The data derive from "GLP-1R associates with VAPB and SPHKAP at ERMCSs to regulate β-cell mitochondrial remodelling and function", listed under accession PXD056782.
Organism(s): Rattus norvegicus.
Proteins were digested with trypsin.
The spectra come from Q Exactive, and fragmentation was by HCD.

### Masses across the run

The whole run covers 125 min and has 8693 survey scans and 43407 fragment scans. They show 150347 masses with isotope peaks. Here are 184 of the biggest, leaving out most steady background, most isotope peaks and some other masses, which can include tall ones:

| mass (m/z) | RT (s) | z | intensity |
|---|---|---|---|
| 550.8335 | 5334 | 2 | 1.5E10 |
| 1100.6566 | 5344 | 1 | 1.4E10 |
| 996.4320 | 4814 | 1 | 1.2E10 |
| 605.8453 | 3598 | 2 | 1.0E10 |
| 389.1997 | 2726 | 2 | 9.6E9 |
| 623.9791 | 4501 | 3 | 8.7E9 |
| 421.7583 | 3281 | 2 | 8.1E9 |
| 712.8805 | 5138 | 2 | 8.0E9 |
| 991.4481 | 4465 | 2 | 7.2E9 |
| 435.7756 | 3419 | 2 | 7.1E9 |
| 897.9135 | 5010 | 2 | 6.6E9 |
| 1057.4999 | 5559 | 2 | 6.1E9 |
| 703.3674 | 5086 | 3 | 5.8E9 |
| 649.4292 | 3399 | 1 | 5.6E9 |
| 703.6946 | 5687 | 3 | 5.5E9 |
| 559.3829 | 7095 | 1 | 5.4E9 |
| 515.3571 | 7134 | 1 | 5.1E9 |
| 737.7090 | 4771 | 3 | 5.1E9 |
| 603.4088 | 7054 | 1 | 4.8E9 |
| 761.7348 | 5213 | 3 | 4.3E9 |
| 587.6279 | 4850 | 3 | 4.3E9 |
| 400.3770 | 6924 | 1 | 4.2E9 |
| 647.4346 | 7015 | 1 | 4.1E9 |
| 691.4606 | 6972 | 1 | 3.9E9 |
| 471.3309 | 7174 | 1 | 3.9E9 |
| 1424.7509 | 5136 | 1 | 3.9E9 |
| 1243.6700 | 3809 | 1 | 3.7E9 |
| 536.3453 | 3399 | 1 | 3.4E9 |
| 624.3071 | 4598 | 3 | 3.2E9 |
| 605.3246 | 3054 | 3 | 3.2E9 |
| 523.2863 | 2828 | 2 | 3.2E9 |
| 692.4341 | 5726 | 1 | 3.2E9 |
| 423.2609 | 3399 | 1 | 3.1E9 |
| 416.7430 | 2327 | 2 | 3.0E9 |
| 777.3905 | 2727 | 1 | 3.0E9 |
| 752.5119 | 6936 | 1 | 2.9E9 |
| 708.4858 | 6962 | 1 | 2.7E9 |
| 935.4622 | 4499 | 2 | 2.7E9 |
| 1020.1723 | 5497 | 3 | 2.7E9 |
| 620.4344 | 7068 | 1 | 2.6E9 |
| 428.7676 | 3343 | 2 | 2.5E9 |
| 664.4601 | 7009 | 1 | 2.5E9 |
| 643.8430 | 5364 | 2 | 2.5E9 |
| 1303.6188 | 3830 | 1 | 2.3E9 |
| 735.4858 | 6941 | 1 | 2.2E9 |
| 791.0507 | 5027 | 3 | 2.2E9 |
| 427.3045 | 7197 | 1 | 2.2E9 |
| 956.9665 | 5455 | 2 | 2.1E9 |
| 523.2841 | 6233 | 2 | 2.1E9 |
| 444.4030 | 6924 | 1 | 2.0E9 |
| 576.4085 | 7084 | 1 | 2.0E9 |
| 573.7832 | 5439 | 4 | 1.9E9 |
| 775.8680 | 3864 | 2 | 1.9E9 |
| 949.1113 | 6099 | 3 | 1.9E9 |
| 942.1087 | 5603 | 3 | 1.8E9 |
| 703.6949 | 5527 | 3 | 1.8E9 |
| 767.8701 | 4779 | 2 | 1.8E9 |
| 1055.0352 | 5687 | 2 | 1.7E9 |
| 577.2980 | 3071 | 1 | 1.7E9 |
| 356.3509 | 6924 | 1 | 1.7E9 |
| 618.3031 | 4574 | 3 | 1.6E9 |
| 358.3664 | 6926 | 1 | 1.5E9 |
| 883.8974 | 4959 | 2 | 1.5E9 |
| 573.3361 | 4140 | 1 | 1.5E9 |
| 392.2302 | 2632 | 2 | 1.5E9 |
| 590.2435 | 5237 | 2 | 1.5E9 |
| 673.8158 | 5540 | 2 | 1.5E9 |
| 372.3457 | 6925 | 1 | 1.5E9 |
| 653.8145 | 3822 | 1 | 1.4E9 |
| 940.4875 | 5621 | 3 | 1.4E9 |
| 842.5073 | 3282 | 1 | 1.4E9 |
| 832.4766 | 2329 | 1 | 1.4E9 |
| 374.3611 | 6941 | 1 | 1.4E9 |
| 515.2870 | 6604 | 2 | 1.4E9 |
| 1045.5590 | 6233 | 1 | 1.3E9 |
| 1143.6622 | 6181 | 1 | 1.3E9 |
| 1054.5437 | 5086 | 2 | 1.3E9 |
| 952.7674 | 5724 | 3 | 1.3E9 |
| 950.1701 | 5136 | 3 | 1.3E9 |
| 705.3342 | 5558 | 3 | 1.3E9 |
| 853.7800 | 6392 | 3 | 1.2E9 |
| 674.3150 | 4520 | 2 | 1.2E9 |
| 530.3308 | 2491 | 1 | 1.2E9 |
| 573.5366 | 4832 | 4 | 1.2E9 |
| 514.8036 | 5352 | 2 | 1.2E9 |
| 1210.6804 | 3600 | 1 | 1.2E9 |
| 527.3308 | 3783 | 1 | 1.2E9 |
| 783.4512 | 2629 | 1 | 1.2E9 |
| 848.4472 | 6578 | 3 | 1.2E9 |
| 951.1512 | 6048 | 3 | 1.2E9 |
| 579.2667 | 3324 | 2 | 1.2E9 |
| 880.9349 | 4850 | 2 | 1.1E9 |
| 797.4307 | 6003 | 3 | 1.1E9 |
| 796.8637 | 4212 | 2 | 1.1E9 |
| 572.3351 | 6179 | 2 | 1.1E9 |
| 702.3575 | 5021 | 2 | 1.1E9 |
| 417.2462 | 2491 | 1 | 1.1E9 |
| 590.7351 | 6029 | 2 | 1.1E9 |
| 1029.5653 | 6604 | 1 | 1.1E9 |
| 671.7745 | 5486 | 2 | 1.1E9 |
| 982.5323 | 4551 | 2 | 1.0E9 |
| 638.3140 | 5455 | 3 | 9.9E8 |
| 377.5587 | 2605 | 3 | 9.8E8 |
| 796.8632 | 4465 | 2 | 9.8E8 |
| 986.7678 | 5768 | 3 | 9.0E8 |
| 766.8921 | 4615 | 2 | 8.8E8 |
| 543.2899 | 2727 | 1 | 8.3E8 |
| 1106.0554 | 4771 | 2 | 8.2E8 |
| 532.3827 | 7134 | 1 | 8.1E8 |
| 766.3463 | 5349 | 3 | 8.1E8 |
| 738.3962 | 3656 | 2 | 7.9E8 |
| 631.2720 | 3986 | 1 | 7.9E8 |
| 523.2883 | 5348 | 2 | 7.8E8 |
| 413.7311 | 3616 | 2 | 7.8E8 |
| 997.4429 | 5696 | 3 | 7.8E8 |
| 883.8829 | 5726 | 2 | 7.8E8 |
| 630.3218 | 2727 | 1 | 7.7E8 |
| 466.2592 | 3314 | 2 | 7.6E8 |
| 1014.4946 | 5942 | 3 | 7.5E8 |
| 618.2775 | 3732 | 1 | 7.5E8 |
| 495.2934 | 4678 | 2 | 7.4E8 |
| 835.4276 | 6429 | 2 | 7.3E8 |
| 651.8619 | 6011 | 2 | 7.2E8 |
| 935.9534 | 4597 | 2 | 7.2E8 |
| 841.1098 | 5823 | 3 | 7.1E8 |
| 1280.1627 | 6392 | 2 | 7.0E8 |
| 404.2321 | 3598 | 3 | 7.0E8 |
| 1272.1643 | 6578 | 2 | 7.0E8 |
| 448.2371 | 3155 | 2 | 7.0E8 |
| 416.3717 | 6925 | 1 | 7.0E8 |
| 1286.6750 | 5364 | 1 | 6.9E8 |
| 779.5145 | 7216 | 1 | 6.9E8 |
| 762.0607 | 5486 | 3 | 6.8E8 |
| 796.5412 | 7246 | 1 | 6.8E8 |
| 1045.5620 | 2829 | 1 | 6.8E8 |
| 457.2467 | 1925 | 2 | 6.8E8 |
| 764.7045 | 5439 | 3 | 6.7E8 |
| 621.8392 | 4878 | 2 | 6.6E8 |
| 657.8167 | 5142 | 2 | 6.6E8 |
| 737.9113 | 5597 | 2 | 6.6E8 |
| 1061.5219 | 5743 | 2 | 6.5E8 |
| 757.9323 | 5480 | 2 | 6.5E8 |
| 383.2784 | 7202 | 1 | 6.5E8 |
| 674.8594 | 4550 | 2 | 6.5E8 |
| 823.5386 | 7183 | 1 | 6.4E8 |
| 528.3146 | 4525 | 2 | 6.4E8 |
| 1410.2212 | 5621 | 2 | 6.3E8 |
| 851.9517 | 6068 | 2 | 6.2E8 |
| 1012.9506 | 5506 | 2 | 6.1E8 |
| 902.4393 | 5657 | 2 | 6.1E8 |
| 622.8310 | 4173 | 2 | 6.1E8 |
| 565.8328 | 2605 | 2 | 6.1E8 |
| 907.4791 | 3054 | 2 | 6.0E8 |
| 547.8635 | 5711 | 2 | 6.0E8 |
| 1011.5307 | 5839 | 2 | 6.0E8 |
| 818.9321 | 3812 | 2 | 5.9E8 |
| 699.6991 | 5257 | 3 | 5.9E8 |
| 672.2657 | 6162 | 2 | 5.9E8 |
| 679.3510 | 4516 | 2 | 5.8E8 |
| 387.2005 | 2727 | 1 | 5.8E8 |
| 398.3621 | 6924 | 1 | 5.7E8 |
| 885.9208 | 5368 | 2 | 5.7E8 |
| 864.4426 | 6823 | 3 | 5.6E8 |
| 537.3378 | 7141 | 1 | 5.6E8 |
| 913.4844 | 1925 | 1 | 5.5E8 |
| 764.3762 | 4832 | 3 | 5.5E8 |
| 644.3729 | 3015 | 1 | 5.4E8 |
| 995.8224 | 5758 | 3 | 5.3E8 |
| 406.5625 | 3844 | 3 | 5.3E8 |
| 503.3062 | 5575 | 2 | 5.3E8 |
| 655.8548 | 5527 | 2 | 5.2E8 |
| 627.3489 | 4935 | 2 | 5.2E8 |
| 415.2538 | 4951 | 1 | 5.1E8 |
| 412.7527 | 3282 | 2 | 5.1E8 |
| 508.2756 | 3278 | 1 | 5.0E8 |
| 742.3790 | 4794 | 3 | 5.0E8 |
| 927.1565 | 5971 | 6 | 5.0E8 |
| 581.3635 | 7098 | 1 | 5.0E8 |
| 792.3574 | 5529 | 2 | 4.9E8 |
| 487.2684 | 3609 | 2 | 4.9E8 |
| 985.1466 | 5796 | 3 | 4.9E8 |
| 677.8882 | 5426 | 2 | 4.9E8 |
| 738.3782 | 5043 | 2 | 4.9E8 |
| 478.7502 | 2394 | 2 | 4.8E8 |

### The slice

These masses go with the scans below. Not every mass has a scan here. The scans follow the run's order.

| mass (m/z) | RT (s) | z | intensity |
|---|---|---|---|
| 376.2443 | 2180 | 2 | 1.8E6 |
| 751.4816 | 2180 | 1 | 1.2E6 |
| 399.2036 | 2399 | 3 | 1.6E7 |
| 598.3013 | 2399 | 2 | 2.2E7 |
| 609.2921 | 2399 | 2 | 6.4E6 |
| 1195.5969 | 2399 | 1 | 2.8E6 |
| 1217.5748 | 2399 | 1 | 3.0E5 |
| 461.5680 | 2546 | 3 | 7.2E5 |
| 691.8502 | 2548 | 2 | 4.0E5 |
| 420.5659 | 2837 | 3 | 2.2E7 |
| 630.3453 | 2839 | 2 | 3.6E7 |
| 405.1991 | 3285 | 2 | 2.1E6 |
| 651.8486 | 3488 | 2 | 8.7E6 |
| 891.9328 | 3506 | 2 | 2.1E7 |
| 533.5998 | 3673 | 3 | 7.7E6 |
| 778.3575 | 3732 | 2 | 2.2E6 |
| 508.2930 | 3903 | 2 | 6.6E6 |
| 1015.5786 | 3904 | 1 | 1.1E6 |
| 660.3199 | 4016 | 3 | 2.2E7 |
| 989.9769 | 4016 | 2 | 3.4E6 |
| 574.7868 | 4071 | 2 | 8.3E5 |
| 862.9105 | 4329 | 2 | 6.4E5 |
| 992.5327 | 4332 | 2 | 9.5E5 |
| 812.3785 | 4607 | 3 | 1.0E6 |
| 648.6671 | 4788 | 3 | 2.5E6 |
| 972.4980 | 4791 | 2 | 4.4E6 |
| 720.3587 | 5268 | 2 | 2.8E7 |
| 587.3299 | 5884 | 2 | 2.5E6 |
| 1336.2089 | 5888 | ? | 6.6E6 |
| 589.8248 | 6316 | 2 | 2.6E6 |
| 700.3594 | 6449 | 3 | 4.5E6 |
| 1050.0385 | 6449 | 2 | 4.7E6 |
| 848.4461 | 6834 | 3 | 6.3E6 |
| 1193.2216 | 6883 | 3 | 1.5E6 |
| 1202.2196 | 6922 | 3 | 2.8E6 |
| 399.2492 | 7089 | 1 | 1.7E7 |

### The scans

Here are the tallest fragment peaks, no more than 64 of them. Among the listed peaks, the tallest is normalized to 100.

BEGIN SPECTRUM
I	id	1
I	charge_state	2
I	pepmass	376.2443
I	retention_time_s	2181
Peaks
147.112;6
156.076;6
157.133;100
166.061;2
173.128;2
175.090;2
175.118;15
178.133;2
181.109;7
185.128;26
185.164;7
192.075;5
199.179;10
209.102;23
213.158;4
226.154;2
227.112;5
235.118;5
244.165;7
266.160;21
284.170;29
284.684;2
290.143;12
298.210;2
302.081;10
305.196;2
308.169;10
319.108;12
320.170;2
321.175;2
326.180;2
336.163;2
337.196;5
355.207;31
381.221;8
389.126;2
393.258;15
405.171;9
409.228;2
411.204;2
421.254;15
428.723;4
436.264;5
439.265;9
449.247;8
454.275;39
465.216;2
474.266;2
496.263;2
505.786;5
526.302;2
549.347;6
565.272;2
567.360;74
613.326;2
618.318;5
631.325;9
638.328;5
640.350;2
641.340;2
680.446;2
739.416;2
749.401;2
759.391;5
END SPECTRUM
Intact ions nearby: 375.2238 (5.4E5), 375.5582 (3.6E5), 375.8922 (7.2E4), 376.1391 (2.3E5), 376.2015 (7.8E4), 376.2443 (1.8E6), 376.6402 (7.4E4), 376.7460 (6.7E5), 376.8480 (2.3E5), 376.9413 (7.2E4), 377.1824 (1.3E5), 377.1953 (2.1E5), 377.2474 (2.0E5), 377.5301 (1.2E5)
Peaks accounted for: y1 = 147.112, y2 = 284.170, y3 = 355.207, y4 = 454.275, y5 = 567.360, y6 = 680.446, b2 = 185.128, b3 = 298.210, y2-H2O = 266.160, y3-H2O = 337.196, y4-H2O = 436.264, a2 = 157.133, int AH-CO = 181.109, int IV-CO = 185.164, int AH = 209.102, int IV = 213.158, int VAH = 308.169, int IVAH = 421.254
Assignment: AIIVAHK
Est. probability: 0.99

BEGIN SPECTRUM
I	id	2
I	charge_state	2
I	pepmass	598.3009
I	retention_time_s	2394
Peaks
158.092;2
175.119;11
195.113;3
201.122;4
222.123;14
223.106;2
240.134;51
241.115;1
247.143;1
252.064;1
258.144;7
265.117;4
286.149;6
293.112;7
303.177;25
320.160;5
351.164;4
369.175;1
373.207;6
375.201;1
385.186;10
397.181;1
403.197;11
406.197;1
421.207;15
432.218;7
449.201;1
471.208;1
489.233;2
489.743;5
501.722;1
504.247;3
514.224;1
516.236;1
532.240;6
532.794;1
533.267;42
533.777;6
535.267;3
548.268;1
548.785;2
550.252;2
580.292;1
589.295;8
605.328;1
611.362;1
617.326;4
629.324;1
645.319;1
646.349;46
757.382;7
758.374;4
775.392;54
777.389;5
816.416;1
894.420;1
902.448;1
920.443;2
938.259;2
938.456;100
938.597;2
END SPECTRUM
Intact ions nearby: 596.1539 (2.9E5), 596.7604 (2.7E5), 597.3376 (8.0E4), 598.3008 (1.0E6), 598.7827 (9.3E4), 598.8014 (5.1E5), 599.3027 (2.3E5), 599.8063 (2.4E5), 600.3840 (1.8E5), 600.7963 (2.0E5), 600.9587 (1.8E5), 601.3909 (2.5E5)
Peaks accounted for: y1 = 175.119, y2 = 303.177, y3 = 432.218, y4 = 533.267, y5 = 646.349, y6 = 775.392, y7 = 938.456, y8^2+ = 533.777, b2 = 258.144, b3 = 421.207, b4 = 550.252, y1-NH3 = 158.092, y2-NH3 = 286.149, y4-NH3 = 516.236, y5-NH3 = 629.324, y6-H2O = 757.382, y7-H2O = 920.443, b2-H2O = 240.134, b2-NH3 = 241.115, b3-H2O = 403.197, b4-H2O = 532.240, b5-H2O = 645.319, precursor-H2O^2+ = 589.295, int YE-CO = 265.117, int YE = 293.112, int YEI = 406.197
Assignment: EKYEITEQR
Est. probability: 0.99

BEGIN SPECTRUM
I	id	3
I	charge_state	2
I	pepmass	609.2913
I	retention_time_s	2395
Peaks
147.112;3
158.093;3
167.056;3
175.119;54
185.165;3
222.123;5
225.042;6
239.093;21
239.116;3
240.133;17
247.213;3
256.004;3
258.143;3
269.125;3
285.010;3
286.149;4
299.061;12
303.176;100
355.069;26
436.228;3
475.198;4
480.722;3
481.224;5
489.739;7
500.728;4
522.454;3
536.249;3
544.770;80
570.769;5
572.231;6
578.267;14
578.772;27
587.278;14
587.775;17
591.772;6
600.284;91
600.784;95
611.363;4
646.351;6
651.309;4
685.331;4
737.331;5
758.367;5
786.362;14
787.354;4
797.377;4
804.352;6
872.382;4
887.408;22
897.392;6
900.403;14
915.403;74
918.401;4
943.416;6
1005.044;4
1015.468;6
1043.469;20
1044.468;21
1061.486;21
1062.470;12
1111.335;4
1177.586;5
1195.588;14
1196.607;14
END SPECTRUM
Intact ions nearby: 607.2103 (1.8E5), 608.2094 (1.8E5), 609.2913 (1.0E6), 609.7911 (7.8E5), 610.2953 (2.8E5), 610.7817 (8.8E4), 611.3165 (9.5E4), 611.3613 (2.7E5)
Compared with scan 2, the neutral mass is about 21.98 Da heavier. Shared peaks include that scan's b2, y1, y2 and y5. Shifted by that mass, divided by the ion's charge: scan 2's b4 to 572.231, y6 to 797.377, y8^2+ to 544.770.
Peaks accounted for: y1 = 175.119, y2 = 303.176, y5 = 646.351, y6 = 797.377, y7^2+ = 480.722, y8^2+ = 544.770, b2 = 258.143, b4 = 572.231, b6 = 786.362, b7 = 915.403, b8 = 1043.469, y1-NH3 = 158.093, y2-NH3 = 286.149, y7-NH3 = 943.416, b2-H2O = 240.133, b7-H2O = 897.392, a6 = 758.367, a7 = 887.408, a8 = 1015.468, precursor-H2O^2+ = 600.284, precursor-NH3^2+ = 600.784, b8 isotope = 1044.468
Assignment: EKYEITEQR and a sodium ion in place of a proton (+21.982 Da), position not fixed by the fragments
Est. probability: 0.90

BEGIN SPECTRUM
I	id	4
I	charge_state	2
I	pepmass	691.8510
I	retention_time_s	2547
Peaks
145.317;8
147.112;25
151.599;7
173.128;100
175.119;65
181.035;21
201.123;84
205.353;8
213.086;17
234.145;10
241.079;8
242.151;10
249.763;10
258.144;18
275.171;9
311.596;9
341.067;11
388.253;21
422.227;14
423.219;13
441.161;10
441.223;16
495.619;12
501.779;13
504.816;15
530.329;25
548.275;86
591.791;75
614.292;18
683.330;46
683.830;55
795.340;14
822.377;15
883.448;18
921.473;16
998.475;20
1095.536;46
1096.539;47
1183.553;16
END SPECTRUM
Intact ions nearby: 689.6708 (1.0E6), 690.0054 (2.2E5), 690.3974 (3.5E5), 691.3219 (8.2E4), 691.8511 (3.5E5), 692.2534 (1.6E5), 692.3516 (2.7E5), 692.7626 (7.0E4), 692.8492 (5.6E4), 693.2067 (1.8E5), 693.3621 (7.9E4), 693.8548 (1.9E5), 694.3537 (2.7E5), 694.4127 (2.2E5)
Peaks accounted for: y1 = 147.112, y2 = 275.171, y3 = 388.253, y5 = 530.329, y8 = 883.448, y9 = 998.475, y10 = 1095.536, y10^2+ = 548.275, y11^2+ = 591.791, b2 = 201.123, y2-NH3 = 258.144, a2 = 173.128, precursor-NH3^2+ = 683.330, int PD = 213.086, int LQ = 242.151, precursor-NH3^2+ isotope = 683.830, y10 isotope = 1096.539
Assignment: SLSPDSEHAALQK
Est. probability: 0.99

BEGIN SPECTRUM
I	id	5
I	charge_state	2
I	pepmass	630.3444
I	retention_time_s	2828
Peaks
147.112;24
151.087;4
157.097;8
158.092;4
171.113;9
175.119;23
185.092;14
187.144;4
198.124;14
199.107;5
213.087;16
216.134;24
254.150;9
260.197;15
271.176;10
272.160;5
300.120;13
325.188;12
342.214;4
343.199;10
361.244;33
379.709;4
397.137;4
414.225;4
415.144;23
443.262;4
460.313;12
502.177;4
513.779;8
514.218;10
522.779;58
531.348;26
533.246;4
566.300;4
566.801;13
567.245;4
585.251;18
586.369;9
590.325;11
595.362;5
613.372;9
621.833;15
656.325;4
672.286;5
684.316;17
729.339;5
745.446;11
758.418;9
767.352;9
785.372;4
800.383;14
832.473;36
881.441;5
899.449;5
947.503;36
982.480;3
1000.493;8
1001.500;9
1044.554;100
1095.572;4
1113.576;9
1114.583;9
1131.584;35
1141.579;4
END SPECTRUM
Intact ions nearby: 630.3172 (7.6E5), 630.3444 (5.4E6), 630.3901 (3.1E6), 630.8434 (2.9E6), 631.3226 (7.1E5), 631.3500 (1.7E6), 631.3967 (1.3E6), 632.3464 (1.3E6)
Peaks accounted for: y1 = 147.112, y2 = 260.197, y3 = 361.244, y4 = 460.313, y5 = 531.348, y7 = 745.446, y8 = 832.473, y9 = 947.503, y10 = 1044.554, y10^2+ = 522.779, y11 = 1131.584, y11^2+ = 566.300, b2 = 216.134, b7 = 729.339, b8 = 800.383, b9 = 899.449, b10 = 1000.493, b11 = 1113.576, y10-H2O^2+ = 513.779, b2-H2O = 198.124, b2-NH3 = 199.107, b9-H2O = 881.441, b10-H2O = 982.480, b11-H2O = 1095.572, precursor-NH3^2+ = 621.833, int SP-CO = 157.097, int VA = 171.113, int SP = 185.092, int PD = 213.087, int AVT-H2O = 254.150, int AVT = 272.160, int SPD = 300.120, int PDSD = 415.144, int PDSDVA = 585.251, b10 isotope = 1001.500, b11 isotope = 1114.583
Assignment: KSPDSDVAVTLK
Est. probability: 0.99

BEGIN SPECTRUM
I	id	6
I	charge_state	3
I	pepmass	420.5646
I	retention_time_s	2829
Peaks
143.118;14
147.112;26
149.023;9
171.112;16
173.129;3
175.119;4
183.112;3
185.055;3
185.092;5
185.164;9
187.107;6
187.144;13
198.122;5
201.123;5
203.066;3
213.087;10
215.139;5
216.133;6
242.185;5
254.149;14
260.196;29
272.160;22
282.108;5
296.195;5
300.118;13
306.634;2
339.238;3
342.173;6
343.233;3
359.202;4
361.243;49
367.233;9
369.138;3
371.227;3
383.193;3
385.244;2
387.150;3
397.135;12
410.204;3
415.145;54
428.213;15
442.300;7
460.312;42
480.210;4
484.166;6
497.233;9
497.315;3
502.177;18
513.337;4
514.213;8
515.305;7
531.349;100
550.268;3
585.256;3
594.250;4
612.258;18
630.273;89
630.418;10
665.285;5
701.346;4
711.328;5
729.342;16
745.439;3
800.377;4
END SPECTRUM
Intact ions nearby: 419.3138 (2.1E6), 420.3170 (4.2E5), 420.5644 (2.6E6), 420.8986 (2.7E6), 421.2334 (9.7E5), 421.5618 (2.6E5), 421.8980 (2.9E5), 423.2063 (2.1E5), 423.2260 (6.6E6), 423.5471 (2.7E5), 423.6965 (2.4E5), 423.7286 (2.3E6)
Same neutral mass as scan 5, at another charge and at about the same time. The peaks in common include scan 5's b7, b8, y1, y2, y3, y4, y5 and y7.
Peaks accounted for: y1 = 147.112, y2 = 260.196, y3 = 361.243, y4 = 460.312, y5 = 531.349, y6 = 630.418, y7 = 745.439, b2 = 216.133, b4 = 428.213, b6 = 630.273, b7 = 729.342, b8 = 800.377, y2-H2O = 242.185, y3-H2O = 343.233, y4-H2O = 442.300, y5-H2O = 513.337, b2-H2O = 198.122, b4-H2O = 410.204, b5-H2O = 497.233, b6-H2O = 612.258, b6-H2O^2+ = 306.634, b7-H2O = 711.328, a7 = 701.346, int VA-CO = 143.118, int VA = 171.112, int VT-CO = 173.129, int VT-H2O = 183.112, int DS-H2O = 185.055, int SP = 185.092, int TL-CO = 187.144, int VT = 201.123, int DS = 203.066, int PD = 213.087, int TL = 215.139, int AVT-H2O = 254.149, int AVT = 272.160, int SPD-H2O = 282.108, int SPD = 300.118, int VAVT = 371.227, int AVTL = 385.244, int SPDS = 387.150, int PDSD = 415.145, int PDSDV = 514.213
Assignment: KSPDSDVAVTLK
Est. probability: 0.99

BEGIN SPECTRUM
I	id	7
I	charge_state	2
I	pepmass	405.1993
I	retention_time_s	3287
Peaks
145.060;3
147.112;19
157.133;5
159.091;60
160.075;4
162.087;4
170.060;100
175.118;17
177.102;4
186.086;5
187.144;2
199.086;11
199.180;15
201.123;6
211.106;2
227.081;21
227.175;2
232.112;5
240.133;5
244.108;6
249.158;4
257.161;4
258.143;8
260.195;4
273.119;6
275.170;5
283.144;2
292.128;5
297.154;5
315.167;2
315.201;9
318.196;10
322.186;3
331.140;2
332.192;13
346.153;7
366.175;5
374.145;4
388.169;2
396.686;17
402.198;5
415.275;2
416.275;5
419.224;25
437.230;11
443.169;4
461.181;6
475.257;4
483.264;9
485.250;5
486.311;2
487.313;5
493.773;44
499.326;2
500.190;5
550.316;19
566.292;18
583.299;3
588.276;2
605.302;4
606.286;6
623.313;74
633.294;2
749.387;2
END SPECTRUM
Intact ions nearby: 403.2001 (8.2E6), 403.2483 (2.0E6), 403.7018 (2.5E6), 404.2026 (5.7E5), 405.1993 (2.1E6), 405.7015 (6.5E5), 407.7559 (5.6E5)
Peaks accounted for: y1 = 147.112, y2 = 275.170, y3 = 332.192, y4 = 419.224, y5 = 566.292, y6 = 623.313, b2 = 244.108, y2-H2O = 257.161, y2-NH3 = 258.143, y3-NH3 = 315.167, y4-NH3 = 402.198, y6-H2O = 605.302, y6-NH3 = 606.286, precursor-NH3^2+ = 396.686, int SGQ = 273.119, int GFS = 292.128, immonium W = 159.091
Assignment: WGFSGQK
Est. probability: 0.99

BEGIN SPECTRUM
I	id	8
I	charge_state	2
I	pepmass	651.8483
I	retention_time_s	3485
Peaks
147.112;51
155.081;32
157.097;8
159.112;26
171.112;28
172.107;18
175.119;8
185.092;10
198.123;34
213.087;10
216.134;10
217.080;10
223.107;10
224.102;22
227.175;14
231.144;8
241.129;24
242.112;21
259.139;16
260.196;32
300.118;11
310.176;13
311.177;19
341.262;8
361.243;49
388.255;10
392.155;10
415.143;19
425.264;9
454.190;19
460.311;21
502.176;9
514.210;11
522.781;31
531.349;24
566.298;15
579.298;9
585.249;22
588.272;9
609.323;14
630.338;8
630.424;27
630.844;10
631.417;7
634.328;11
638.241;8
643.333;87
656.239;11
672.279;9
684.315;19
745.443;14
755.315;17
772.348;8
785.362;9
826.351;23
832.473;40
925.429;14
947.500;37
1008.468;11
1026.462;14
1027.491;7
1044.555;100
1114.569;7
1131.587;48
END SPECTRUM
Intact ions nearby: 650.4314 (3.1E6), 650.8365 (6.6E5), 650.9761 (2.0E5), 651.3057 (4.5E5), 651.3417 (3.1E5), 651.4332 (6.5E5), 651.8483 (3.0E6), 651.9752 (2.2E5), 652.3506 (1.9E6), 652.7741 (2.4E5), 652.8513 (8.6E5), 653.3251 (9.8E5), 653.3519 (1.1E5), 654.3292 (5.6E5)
Against scan 5, the neutral mass is about 43.01 Da heavier. Recurring here: scan 5's y5, y7, y8, y9, y10, y10^2+, y11 and y11^2+. Shifted by that mass: that scan's b2 to 259.139, b7 to 772.348.
Peaks accounted for: y1 = 147.112, y2 = 260.196, y3 = 361.243, y4 = 460.311, y5 = 531.349, y7 = 745.443, y8 = 832.473, y9 = 947.500, y10 = 1044.555, y10^2+ = 522.781, y11 = 1131.587, y11^2+ = 566.298, b1 = 172.107, b2 = 259.139, b7 = 772.348, y11-NH3 = 1114.569, b2-H2O = 241.129, b2-NH3 = 242.112, b4-NH3 = 454.190, b7-NH3 = 755.315, b8-NH3 = 826.351, b9-NH3 = 925.429, b10-NH3 = 1026.462, a2 = 231.144, precursor-NH3^2+ = 643.333, int SP-CO = 157.097, int VA = 171.112, int SP = 185.092, int PD = 213.087, int SPD = 300.118, int PDSD = 415.143, int PDSDV = 514.210, int PDSDVA = 585.249
Assignment: (+43.01)-KSPDSDVAVTLK
Est. probability: 0.90

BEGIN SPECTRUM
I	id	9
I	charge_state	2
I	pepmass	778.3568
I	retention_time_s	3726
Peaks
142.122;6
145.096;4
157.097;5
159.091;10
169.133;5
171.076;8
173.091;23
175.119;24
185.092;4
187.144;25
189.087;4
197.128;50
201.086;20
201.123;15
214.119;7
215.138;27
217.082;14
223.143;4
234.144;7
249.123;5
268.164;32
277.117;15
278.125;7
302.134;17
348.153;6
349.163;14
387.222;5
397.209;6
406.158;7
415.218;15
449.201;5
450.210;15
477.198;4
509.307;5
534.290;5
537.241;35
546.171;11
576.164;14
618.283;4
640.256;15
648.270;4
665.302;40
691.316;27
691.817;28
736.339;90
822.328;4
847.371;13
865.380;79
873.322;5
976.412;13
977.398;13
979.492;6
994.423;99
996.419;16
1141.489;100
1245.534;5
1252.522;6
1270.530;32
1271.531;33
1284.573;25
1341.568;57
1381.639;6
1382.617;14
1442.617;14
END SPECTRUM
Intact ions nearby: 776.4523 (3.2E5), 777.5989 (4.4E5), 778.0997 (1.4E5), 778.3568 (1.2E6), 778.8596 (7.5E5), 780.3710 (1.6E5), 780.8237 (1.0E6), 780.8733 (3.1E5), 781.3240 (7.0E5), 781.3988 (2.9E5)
Peaks accounted for: y1 = 175.119, y2 = 278.125, y3 = 349.163, y4 = 450.210, y5 = 537.241, y6 = 665.302, y7 = 736.339, y8 = 865.380, y9 = 994.423, y10 = 1141.489, y11 = 1270.530, y12 = 1341.568, y13 = 1442.617, b2 = 215.138, b4 = 415.218, y6-NH3 = 648.270, y8-H2O = 847.371, y9-H2O = 976.412, y9-NH3 = 977.398, y11-H2O = 1252.522, b2-H2O = 197.128, b3-H2O = 268.164, b4-H2O = 397.209, a2 = 187.144, a4 = 387.222, int TA-CO = 145.096, int ST-H2O = 171.076, int TA = 173.091, int ST = 189.087, int AE = 201.086, int EF-CO = 249.123, int EF = 277.117, int TAE = 302.134, int AEF = 348.153, int EFE = 406.158, int TAEF = 449.201, int AEFE = 477.198, y11 isotope = 1271.531
Assignment: LTAEFEEAQSTACR
Est. probability: 0.99

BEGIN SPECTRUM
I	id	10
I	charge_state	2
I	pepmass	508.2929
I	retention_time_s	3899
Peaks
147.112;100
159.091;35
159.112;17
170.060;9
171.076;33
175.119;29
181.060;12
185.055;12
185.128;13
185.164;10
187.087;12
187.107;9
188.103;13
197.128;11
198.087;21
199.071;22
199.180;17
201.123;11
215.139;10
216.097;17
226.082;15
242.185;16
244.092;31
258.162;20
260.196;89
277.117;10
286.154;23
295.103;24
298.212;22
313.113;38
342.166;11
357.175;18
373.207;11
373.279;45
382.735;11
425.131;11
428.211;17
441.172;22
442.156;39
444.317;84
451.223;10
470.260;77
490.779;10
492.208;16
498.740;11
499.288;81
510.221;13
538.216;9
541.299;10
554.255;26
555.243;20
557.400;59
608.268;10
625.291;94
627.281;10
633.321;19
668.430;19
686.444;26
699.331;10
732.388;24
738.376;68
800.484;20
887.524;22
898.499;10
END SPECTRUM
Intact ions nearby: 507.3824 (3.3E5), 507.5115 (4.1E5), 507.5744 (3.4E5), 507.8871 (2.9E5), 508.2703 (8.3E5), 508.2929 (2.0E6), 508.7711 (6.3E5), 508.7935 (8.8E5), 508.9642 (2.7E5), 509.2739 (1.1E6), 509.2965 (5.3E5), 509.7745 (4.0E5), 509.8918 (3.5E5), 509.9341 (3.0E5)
Peaks accounted for: y1 = 147.112, y2 = 260.196, y3 = 373.279, y4 = 444.317, y5 = 557.400, y6 = 686.444, y7 = 800.484, y8 = 887.524, b2 = 216.097, y2-H2O = 242.185, y6-H2O = 668.430, b2-H2O = 198.087, b2-NH3 = 199.071, b3-NH3 = 313.113, b4-H2O = 441.172, b4-NH3 = 442.156, b5-H2O = 554.255, b5-NH3 = 555.243, b6-H2O = 625.291, b7-H2O = 738.376, a2 = 188.103, precursor-H2O^2+ = 499.288, int LA = 185.128, int NE-H2O = 226.082, int NE = 244.092, int LAL = 298.212, int NEL = 357.175, int NELA = 428.211
Assignment: QSNELALLK
Est. probability: 0.99

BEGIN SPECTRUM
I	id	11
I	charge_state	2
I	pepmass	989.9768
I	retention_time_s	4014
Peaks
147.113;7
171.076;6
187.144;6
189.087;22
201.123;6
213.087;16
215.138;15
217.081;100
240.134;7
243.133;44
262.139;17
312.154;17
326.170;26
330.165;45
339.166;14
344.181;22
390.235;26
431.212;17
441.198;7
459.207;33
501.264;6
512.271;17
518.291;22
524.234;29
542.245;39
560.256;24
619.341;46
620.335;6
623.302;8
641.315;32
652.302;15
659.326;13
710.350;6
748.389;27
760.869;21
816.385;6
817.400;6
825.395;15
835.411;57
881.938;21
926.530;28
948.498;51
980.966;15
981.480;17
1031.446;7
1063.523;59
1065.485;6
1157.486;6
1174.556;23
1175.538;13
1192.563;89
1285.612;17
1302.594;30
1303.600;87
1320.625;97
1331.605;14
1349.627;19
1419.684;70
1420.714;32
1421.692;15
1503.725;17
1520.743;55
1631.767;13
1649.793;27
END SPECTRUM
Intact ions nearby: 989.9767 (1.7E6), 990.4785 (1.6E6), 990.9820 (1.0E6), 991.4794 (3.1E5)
Peaks accounted for: y1 = 147.113, y2 = 262.139, y3 = 390.235, y4 = 518.291, y5 = 619.341, y6 = 748.389, y7 = 835.411, y8 = 948.498, y9 = 1063.523, y10 = 1192.563, y11 = 1320.625, y12 = 1419.684, y12^2+ = 710.350, y13 = 1520.743, y13^2+ = 760.869, y14 = 1649.793, y14^2+ = 825.395, y15^2+ = 881.938, b2 = 217.081, b3 = 330.165, b4 = 459.207, b5 = 560.256, b6 = 659.326, b9 = 1031.446, y4-NH3 = 501.264, y7-H2O = 817.400, y10-H2O = 1174.556, y10-NH3 = 1175.538, y11-NH3 = 1303.600, y11-NH3^2+ = 652.302, y13-NH3 = 1503.725, y14-H2O = 1631.767, y14-H2O^2+ = 816.385, b3-H2O = 312.154, b4-H2O = 441.198, b5-H2O = 542.245, b6-H2O = 641.315, a2 = 189.087, a4 = 431.212, precursor-H2O^2+ = 980.966, int TV = 201.123, int EL-CO = 215.138, int EL = 243.133, int LET-H2O = 326.170, int LET = 344.181
Assignment: SELETVQEDLSETQKDK
Est. probability: 0.99

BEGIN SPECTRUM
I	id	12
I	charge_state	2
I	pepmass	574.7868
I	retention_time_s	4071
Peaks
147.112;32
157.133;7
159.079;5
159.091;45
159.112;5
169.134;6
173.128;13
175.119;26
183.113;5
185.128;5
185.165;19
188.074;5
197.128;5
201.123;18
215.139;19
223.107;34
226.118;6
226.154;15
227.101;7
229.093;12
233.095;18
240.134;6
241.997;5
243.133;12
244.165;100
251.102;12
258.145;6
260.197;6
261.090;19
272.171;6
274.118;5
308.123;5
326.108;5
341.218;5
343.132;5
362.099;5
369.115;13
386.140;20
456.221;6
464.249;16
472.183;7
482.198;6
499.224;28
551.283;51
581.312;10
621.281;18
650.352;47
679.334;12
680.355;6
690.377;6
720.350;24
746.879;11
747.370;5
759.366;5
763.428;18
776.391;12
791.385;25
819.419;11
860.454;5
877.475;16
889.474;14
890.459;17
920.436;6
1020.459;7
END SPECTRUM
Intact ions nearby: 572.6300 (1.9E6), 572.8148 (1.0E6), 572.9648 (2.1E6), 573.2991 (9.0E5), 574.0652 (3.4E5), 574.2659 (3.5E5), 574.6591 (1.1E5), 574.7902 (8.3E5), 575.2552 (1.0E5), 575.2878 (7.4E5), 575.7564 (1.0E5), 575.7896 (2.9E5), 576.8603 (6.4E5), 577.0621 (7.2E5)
Peaks accounted for: y1 = 147.112, y2 = 244.165, y4 = 464.249, y5 = 551.283, y6 = 650.352, y7 = 763.428, y8 = 877.475, b4 = 386.140, b5 = 499.224, y2-H2O = 226.154, y8-NH3 = 860.454, b4-NH3 = 369.115, b5-NH3 = 482.198, int SGY = 308.123
Assignment: (+43.01)-GGNNLVSGYPK
Est. probability: 0.75

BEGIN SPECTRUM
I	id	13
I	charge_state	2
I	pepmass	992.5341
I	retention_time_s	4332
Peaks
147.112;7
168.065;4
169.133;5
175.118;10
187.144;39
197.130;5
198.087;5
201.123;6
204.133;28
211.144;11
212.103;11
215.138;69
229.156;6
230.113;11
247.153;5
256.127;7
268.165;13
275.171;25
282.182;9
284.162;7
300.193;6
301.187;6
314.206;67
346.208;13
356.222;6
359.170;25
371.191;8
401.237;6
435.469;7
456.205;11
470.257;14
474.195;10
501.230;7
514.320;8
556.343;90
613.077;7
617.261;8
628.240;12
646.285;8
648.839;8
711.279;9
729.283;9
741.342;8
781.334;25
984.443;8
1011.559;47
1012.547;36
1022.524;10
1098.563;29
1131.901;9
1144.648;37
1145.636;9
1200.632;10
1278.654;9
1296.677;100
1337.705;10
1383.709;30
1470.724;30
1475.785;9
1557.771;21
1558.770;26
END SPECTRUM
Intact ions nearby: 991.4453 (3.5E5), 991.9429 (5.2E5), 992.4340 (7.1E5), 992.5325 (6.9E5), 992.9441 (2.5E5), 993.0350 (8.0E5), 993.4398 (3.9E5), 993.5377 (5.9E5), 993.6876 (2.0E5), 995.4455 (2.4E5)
Peaks accounted for: y1 = 147.112, y2 = 204.133, y3 = 275.171, y4 = 346.208, y6 = 556.343, y13 = 1296.677, y13^2+ = 648.839, y14 = 1383.709, y16 = 1557.771, b2 = 215.138, b3 = 314.206, b5 = 514.320, y13-H2O = 1278.654, b2-H2O = 197.130, a2 = 187.144, int LS = 201.123, int PL = 211.144, int TQ-H2O = 212.103, int TQ = 230.113, int PLA = 282.182, int VLS = 300.193, int PTQE = 456.205, y16 isotope = 1558.770
Assignment: TLVLSSSPTSPTQEPLAAGK
Est. probability: 0.99

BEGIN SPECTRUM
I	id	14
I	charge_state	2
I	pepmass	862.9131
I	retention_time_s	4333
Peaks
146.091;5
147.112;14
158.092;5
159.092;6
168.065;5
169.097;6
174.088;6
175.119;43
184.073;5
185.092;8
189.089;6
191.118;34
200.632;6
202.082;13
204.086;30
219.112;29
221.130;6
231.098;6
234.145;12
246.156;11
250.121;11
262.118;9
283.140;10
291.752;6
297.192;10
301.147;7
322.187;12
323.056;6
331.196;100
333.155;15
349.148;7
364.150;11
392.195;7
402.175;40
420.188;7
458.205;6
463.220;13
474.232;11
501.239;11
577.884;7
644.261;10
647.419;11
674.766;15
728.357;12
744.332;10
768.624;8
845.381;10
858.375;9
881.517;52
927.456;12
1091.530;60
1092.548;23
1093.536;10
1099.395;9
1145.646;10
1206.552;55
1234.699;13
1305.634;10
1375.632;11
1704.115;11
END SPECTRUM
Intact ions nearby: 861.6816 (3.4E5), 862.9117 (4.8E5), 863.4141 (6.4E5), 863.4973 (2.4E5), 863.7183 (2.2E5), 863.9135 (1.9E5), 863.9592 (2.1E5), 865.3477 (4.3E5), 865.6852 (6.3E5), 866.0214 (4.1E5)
Peaks accounted for: y1 = 147.112, y2 = 234.145, y3 = 331.196, y10 = 1091.530, y11 = 1206.552, y12 = 1305.634, b2 = 219.112, b3 = 333.155, b4 = 420.188, y7-H2O = 728.357, y13-NH3 = 1375.632, b4-H2O = 402.175, b5-H2O = 501.239, a2 = 191.118, int NS-CO = 174.088, int NS-H2O = 184.073, int PS = 185.092, int NS = 202.082, int FN = 262.118, int NSV-H2O = 283.140, int NSV = 301.147, int FNS = 349.148, int TFD = 364.150
Assignment: AFNSVDPTFDNSVPSK
Est. probability: 0.95

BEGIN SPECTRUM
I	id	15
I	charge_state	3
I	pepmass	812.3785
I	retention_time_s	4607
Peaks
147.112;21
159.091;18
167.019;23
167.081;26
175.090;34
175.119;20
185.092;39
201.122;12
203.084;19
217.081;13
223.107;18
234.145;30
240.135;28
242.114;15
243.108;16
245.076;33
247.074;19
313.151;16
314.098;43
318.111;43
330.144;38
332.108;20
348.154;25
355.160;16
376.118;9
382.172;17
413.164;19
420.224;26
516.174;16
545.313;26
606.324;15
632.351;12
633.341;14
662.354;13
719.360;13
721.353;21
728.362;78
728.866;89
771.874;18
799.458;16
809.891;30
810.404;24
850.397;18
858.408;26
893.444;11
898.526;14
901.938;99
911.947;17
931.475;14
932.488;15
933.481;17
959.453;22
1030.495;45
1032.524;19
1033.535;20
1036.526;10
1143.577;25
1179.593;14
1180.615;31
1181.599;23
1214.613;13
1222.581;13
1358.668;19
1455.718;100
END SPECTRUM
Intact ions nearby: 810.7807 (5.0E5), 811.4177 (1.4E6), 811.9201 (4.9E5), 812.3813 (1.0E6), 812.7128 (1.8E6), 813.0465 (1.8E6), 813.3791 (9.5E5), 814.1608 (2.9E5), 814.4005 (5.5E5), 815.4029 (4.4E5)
Peaks accounted for: y1 = 147.112, y2 = 234.145, y3 = 420.224, y5 = 606.324, y6 = 721.353, y7 = 858.408, y8 = 959.453, y9 = 1030.495, y10 = 1143.577, y11 = 1214.613, y13 = 1358.668, y14 = 1455.718, y14^2+ = 728.362, y15^2+ = 809.891, y17^2+ = 901.938, b2 = 203.084, b3 = 318.111, y14-H2O^2+ = 719.360, b5-H2O = 516.174, a2 = 175.090, int PS-H2O = 167.081, int PS = 185.092, int ES = 217.081, int PGS = 242.114, int DE = 245.076, int MD = 247.074, int PGSA = 313.151, int DES-H2O = 314.098, int PSY-H2O = 330.144, int DES = 332.108, int PSY = 348.154, int MDE = 376.118, immonium W = 159.091, y14^2+ isotope = 728.866
Assignment: AMDESVPSYPGSAIATHDSVWSK
Est. probability: 0.99

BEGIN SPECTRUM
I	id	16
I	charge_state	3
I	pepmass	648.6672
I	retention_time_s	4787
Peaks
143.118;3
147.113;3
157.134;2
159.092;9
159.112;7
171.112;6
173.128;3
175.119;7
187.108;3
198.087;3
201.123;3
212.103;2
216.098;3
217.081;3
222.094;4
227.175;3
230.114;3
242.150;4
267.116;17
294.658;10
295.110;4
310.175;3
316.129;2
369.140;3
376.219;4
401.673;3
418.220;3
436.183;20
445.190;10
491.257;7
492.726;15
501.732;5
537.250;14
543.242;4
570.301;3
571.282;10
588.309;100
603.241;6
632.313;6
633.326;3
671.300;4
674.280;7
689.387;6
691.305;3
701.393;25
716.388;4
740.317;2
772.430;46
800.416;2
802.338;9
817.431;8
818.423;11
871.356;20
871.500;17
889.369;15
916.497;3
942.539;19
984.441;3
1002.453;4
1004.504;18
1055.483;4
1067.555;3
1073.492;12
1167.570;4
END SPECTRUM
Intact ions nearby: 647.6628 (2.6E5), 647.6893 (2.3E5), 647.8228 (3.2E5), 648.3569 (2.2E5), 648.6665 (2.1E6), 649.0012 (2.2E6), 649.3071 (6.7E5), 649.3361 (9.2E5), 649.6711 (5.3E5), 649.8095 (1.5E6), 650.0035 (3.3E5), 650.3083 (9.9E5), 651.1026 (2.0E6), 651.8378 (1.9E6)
Peaks accounted for: y1 = 175.119, y4 = 491.257, y5 = 588.309, y5^2+ = 294.658, y6 = 701.393, y7 = 772.430, y8 = 871.500, y9 = 942.539, b3 = 316.129, b6 = 603.241, b7 = 674.280, b8 = 802.338, b9 = 889.369, b10 = 1002.453, b11 = 1073.492, y5-H2O = 570.301, y5-NH3 = 571.282, b9-H2O = 871.356, b10-H2O = 984.441, b11-H2O = 1055.483, int AV-CO = 143.118, int AV = 171.112, int SL-CO = 173.128, int QS-H2O = 198.087, int SL = 201.123, int QT-H2O = 212.103, int QS = 216.098, int SE = 217.081, int QT = 230.114, int AVA = 242.150, int PSESAA = 543.242
Assignment: MPSESAAQSLAVALPSQTR
Est. probability: 0.98

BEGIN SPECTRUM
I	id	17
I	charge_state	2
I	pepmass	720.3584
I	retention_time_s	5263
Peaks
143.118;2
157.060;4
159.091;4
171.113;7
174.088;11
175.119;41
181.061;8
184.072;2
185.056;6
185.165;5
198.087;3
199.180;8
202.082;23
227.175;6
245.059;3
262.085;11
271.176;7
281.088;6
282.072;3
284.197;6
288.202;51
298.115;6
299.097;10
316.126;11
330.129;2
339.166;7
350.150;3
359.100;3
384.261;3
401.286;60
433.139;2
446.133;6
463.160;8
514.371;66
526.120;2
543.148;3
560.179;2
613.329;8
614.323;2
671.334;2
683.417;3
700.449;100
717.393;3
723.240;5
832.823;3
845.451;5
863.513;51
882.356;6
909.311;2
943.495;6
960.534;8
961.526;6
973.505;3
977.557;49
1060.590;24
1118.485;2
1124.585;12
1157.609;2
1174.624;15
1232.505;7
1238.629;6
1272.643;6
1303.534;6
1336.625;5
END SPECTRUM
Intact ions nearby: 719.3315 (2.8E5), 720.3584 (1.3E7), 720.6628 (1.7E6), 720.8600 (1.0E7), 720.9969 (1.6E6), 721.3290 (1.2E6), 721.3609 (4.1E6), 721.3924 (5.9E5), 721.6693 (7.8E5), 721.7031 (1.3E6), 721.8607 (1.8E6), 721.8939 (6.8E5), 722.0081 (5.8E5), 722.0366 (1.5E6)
Peaks accounted for: y1 = 175.119, y2 = 288.202, y3 = 401.286, y4 = 514.371, y5 = 700.449, y6 = 863.513, y7 = 977.557, y8 = 1124.585, y9 = 1238.629, b2 = 202.082, b3 = 316.126, b4 = 463.160, y2-NH3 = 271.176, y3-NH3 = 384.261, y5-NH3 = 683.417, y7-NH3 = 960.534, y8-CH4SO = 1060.590, b2-H2O = 184.072, b2-NH3 = 185.056, b3-H2O = 298.115, b3-NH3 = 299.097, b4-NH3 = 446.133, b5-NH3 = 560.179, b6-NH3 = 723.240, b7-NH3 = 909.311, a2 = 174.088, int LI-CO = 199.180, int LI = 227.175, int NM(+15.99) = 262.085, int YW = 350.150, immonium W = 159.091
Assignment: NSNM(+15.99)NYWLIIR
Est. probability: 0.99

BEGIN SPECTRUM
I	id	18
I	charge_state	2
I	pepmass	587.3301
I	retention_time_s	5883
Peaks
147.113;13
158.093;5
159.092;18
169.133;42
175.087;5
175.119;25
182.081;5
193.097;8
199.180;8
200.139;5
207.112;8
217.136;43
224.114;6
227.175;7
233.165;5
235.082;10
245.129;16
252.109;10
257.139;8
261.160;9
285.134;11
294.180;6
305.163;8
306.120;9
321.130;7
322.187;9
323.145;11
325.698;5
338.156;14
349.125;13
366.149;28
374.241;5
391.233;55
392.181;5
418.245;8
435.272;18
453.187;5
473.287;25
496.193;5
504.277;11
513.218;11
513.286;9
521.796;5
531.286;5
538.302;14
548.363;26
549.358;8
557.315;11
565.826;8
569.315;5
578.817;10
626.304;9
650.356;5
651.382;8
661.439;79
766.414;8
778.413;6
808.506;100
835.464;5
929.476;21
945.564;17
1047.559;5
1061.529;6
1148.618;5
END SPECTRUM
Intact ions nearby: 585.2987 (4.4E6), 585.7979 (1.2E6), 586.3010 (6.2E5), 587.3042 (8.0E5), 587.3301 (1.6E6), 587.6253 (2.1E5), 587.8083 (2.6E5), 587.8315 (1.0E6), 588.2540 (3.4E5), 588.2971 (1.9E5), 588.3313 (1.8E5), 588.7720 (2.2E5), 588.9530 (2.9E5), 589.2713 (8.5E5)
Peaks accounted for: y1 = 175.119, y2 = 322.187, y3 = 435.272, y5 = 661.439, y6 = 808.506, y7 = 945.564, y7^2+ = 473.287, b3 = 366.149, b4 = 513.218, b5 = 626.304, y1-NH3 = 158.093, y2-NH3 = 305.163, y3-NH3 = 418.245, y8-NH3^2+ = 521.796, b3-NH3 = 349.125, b4-NH3 = 496.193, a3 = 338.156, precursor-NH3^2+ = 578.817, int LI-CO = 199.180, int NH-CO = 224.114, int LI = 227.175, int FL-CO = 233.165, int NH = 252.109, int HF-CO = 257.139, int FL = 261.160, int HF = 285.134, int FLI = 374.241
Assignment: (+43.01)-ANHFLILFR
Est. probability: 0.85

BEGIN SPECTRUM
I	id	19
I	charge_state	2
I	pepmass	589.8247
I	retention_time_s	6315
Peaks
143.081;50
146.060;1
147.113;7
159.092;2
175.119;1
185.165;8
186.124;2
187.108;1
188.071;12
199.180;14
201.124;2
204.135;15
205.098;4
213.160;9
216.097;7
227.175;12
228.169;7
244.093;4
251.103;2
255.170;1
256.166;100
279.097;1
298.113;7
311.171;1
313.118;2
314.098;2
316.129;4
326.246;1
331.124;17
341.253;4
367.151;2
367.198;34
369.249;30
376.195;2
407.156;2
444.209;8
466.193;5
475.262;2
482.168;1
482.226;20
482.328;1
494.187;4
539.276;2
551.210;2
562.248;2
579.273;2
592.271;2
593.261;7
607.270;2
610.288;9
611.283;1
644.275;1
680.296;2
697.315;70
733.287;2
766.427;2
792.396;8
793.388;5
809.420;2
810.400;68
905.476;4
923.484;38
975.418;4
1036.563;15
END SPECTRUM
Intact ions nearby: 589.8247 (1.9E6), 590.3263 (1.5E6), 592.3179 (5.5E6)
Peaks accounted for: y1 = 147.113, y2 = 204.135, y3 = 367.198, y4 = 482.226, y5 = 610.288, y6 = 697.315, y7 = 810.400, y8 = 923.484, y9 = 1036.563, b1 = 143.081, b2 = 256.166, b3 = 369.249, y2-H2O = 186.124, y2-NH3 = 187.108, y5-H2O = 592.271, y5-NH3 = 593.261, y7-H2O = 792.396, y8-H2O = 905.476, a2 = 228.169, a3 = 341.253, int LL-CO = 199.180, int LS = 201.124, int SQ = 216.097, int LL = 227.175, int QD = 244.093, int DY-CO = 251.103, int DY = 279.097, int SQD = 331.124, int QDY = 407.156, int LSQD = 444.209, int SQDY = 494.187
Assignment: (+43.01)-VLLLSQDYGK
Est. probability: 0.85

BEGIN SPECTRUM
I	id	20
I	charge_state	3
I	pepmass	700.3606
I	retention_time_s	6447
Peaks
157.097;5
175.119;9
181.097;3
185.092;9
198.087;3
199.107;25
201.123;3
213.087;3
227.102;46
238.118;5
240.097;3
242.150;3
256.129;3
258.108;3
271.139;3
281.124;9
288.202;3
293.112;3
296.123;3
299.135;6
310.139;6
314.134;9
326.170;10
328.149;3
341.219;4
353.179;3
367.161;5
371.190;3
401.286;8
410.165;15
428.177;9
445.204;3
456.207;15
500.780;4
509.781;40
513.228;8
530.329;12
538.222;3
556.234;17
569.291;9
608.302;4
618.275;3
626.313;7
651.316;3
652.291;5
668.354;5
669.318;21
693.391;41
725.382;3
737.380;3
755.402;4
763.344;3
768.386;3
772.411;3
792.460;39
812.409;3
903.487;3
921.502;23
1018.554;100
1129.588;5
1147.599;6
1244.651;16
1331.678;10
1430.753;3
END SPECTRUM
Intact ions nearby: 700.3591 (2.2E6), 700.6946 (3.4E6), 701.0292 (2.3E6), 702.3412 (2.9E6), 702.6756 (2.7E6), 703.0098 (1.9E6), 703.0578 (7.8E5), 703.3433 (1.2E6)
Peaks accounted for: y1 = 175.119, y2 = 288.202, y3 = 401.286, y4 = 530.329, y5 = 693.391, y6 = 792.460, y7 = 921.502, y8 = 1018.554, y8^2+ = 509.781, y9 = 1147.599, y10 = 1244.651, y11 = 1331.678, y12 = 1430.753, b2 = 198.087, b3 = 299.135, b4 = 428.177, b5 = 556.234, b6 = 669.318, b7 = 768.386, y7-H2O = 903.487, y8-H2O^2+ = 500.780, y9-H2O = 1129.588, b3-H2O = 281.124, b4-H2O = 410.165, b5-H2O = 538.222, b6-NH3 = 652.291, a3 = 271.139, int SP-CO = 157.097, int PT-H2O = 181.097, int SP = 185.092, int PT = 199.107, int PE = 227.102, int EQ-H2O = 240.097, int QL = 242.150, int EQ = 258.108, int YE = 293.112, int SPE-H2O = 296.123, int PTE-H2O = 310.139, int SPE = 314.134, int PEV = 326.170, int PTE = 328.149, int QLV = 341.219, int EQL-H2O = 353.179, int EQL = 371.190, int PTEQ = 456.207, int PTEQL = 569.291, int PEVYE = 618.275
Assignment: (+43.01)-GPTEQLVSPEPEVYEILR
Est. probability: 0.85

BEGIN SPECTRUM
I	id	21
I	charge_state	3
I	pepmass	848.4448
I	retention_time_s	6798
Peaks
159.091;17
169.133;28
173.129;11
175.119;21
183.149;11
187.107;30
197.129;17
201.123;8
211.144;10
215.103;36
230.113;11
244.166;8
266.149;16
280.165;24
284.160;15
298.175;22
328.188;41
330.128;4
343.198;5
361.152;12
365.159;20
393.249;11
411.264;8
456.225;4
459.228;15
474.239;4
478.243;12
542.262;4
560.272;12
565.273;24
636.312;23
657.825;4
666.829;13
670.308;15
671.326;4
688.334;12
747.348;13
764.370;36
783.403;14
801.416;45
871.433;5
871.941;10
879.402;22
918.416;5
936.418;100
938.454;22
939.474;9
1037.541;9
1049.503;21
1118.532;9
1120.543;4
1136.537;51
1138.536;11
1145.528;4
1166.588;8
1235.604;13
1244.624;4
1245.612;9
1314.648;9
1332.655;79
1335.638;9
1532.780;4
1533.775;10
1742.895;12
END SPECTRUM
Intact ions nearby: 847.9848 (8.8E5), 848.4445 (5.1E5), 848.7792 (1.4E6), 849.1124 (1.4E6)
Peaks accounted for: -
Assignment: none found

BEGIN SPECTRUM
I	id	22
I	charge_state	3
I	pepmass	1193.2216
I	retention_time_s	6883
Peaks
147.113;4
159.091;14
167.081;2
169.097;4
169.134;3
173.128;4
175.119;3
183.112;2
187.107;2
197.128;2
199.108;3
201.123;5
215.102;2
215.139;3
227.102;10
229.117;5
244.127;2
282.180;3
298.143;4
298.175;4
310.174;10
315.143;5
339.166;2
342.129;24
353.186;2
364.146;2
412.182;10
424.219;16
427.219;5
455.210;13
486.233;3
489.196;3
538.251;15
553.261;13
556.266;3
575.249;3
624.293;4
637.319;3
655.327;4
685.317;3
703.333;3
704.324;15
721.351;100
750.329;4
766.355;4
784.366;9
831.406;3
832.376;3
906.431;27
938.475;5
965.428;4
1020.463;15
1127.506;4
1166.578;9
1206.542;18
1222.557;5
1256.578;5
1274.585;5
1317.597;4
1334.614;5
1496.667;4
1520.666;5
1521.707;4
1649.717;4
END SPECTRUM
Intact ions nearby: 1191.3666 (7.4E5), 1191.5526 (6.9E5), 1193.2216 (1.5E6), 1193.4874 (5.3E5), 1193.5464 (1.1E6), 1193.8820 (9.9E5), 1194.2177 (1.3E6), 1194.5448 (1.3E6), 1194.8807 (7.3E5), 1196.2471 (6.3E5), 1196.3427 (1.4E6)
Peaks accounted for: y1 = 147.113, y2 = 310.174, y3 = 424.219, y4 = 553.261, y5 = 624.293, y6 = 721.351, y8 = 906.431, y9 = 1020.463, y10 = 1206.542, y11 = 1334.614, y12 = 1520.666, y13 = 1649.717, b2 = 187.107, b10 = 1127.506, b11 = 1274.585, y6-H2O = 703.333, y6-NH3 = 704.324, y7-H2O = 831.406, y7-NH3 = 832.376, y11-NH3 = 1317.597, b2-H2O = 169.097, b3-H2O = 282.180, b5-H2O = 486.233, b11-H2O = 1256.578, int SL-CO = 173.128, int SL-H2O = 183.112, int LT-H2O = 197.128, int PE-CO = 199.108, int SL = 201.123, int LT = 215.139, int PE = 227.102, int DI = 229.117, int WQ = 315.143, int PED = 342.129, int PAEN = 412.182, int PEDI = 455.210, int FPED = 489.196, int PEDITV = 655.327, immonium W = 159.091
Assignment: VSLTCM(+15.99)ITDFFPEDITVEWQWNGQPAENYK
Est. probability: 0.90

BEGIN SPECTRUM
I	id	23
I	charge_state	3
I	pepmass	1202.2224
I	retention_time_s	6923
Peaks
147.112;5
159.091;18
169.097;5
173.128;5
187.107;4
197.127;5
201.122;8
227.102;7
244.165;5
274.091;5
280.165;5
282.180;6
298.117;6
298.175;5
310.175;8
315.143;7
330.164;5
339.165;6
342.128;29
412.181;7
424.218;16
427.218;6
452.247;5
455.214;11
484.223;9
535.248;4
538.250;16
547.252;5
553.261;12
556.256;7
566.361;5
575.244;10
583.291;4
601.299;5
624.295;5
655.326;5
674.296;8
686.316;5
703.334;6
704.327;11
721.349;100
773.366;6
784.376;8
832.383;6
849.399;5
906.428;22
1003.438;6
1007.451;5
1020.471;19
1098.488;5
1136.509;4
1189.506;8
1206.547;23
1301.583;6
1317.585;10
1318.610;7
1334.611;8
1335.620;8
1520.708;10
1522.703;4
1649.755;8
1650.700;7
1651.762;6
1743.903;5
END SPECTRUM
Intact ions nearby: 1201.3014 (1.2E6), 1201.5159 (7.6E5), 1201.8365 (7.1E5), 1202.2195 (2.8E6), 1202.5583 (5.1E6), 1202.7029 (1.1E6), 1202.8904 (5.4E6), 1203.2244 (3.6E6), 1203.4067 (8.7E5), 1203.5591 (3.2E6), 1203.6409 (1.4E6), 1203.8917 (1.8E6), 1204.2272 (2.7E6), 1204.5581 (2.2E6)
Peaks accounted for: -
Assignment: unidentified

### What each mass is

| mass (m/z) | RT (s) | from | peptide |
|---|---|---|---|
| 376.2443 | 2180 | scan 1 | AIIVAHK |
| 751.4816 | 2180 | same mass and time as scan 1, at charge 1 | AIIVAHK |
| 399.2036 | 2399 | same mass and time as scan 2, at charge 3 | EKYEITEQR |
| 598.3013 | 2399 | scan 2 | EKYEITEQR |
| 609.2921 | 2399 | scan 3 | EKYEITEQR with a sodium ion in place of a proton (+21.982 Da); the site is not settled |
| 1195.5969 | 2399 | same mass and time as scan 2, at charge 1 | EKYEITEQR |
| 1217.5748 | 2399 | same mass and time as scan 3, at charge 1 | EKYEITEQR with a sodium ion in place of a proton (+21.982 Da) (unlocalised) |
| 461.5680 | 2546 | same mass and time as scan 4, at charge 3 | SLSPDSEHAALQK |
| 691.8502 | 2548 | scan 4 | SLSPDSEHAALQK |
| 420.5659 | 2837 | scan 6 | KSPDSDVAVTLK |
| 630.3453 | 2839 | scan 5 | KSPDSDVAVTLK |
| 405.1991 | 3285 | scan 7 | WGFSGQK |
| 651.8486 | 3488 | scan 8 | (+43.01)-KSPDSDVAVTLK |
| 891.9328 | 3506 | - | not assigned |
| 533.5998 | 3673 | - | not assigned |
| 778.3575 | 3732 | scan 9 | LTAEFEEAQSTACR |
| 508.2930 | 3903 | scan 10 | QSNELALLK |
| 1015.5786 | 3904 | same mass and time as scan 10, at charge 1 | QSNELALLK |
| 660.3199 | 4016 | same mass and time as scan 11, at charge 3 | SELETVQEDLSETQKDK |
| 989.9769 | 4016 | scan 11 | SELETVQEDLSETQKDK |
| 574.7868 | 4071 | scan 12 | (+43.01)-GGNNLVSGYPK (uncertain) |
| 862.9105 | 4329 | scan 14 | AFNSVDPTFDNSVPSK |
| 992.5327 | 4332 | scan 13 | TLVLSSSPTSPTQEPLAAGK |
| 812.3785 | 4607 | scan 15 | AMDESVPSYPGSAIATHDSVWSK |
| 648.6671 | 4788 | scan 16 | MPSESAAQSLAVALPSQTR |
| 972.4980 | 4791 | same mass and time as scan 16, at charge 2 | MPSESAAQSLAVALPSQTR |
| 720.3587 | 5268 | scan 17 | NSNM(+15.99)NYWLIIR |
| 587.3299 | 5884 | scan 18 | (+43.01)-ANHFLILFR |
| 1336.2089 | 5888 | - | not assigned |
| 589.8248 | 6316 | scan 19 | (+43.01)-VLLLSQDYGK |
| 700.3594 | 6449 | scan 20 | (+43.01)-GPTEQLVSPEPEVYEILR |
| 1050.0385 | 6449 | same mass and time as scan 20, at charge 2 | (+43.01)-GPTEQLVSPEPEVYEILR |
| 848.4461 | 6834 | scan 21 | not assigned |
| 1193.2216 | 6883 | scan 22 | VSLTCM(+15.99)ITDFFPEDITVEWQWNGQPAENYK |
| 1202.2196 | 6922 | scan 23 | not assigned |
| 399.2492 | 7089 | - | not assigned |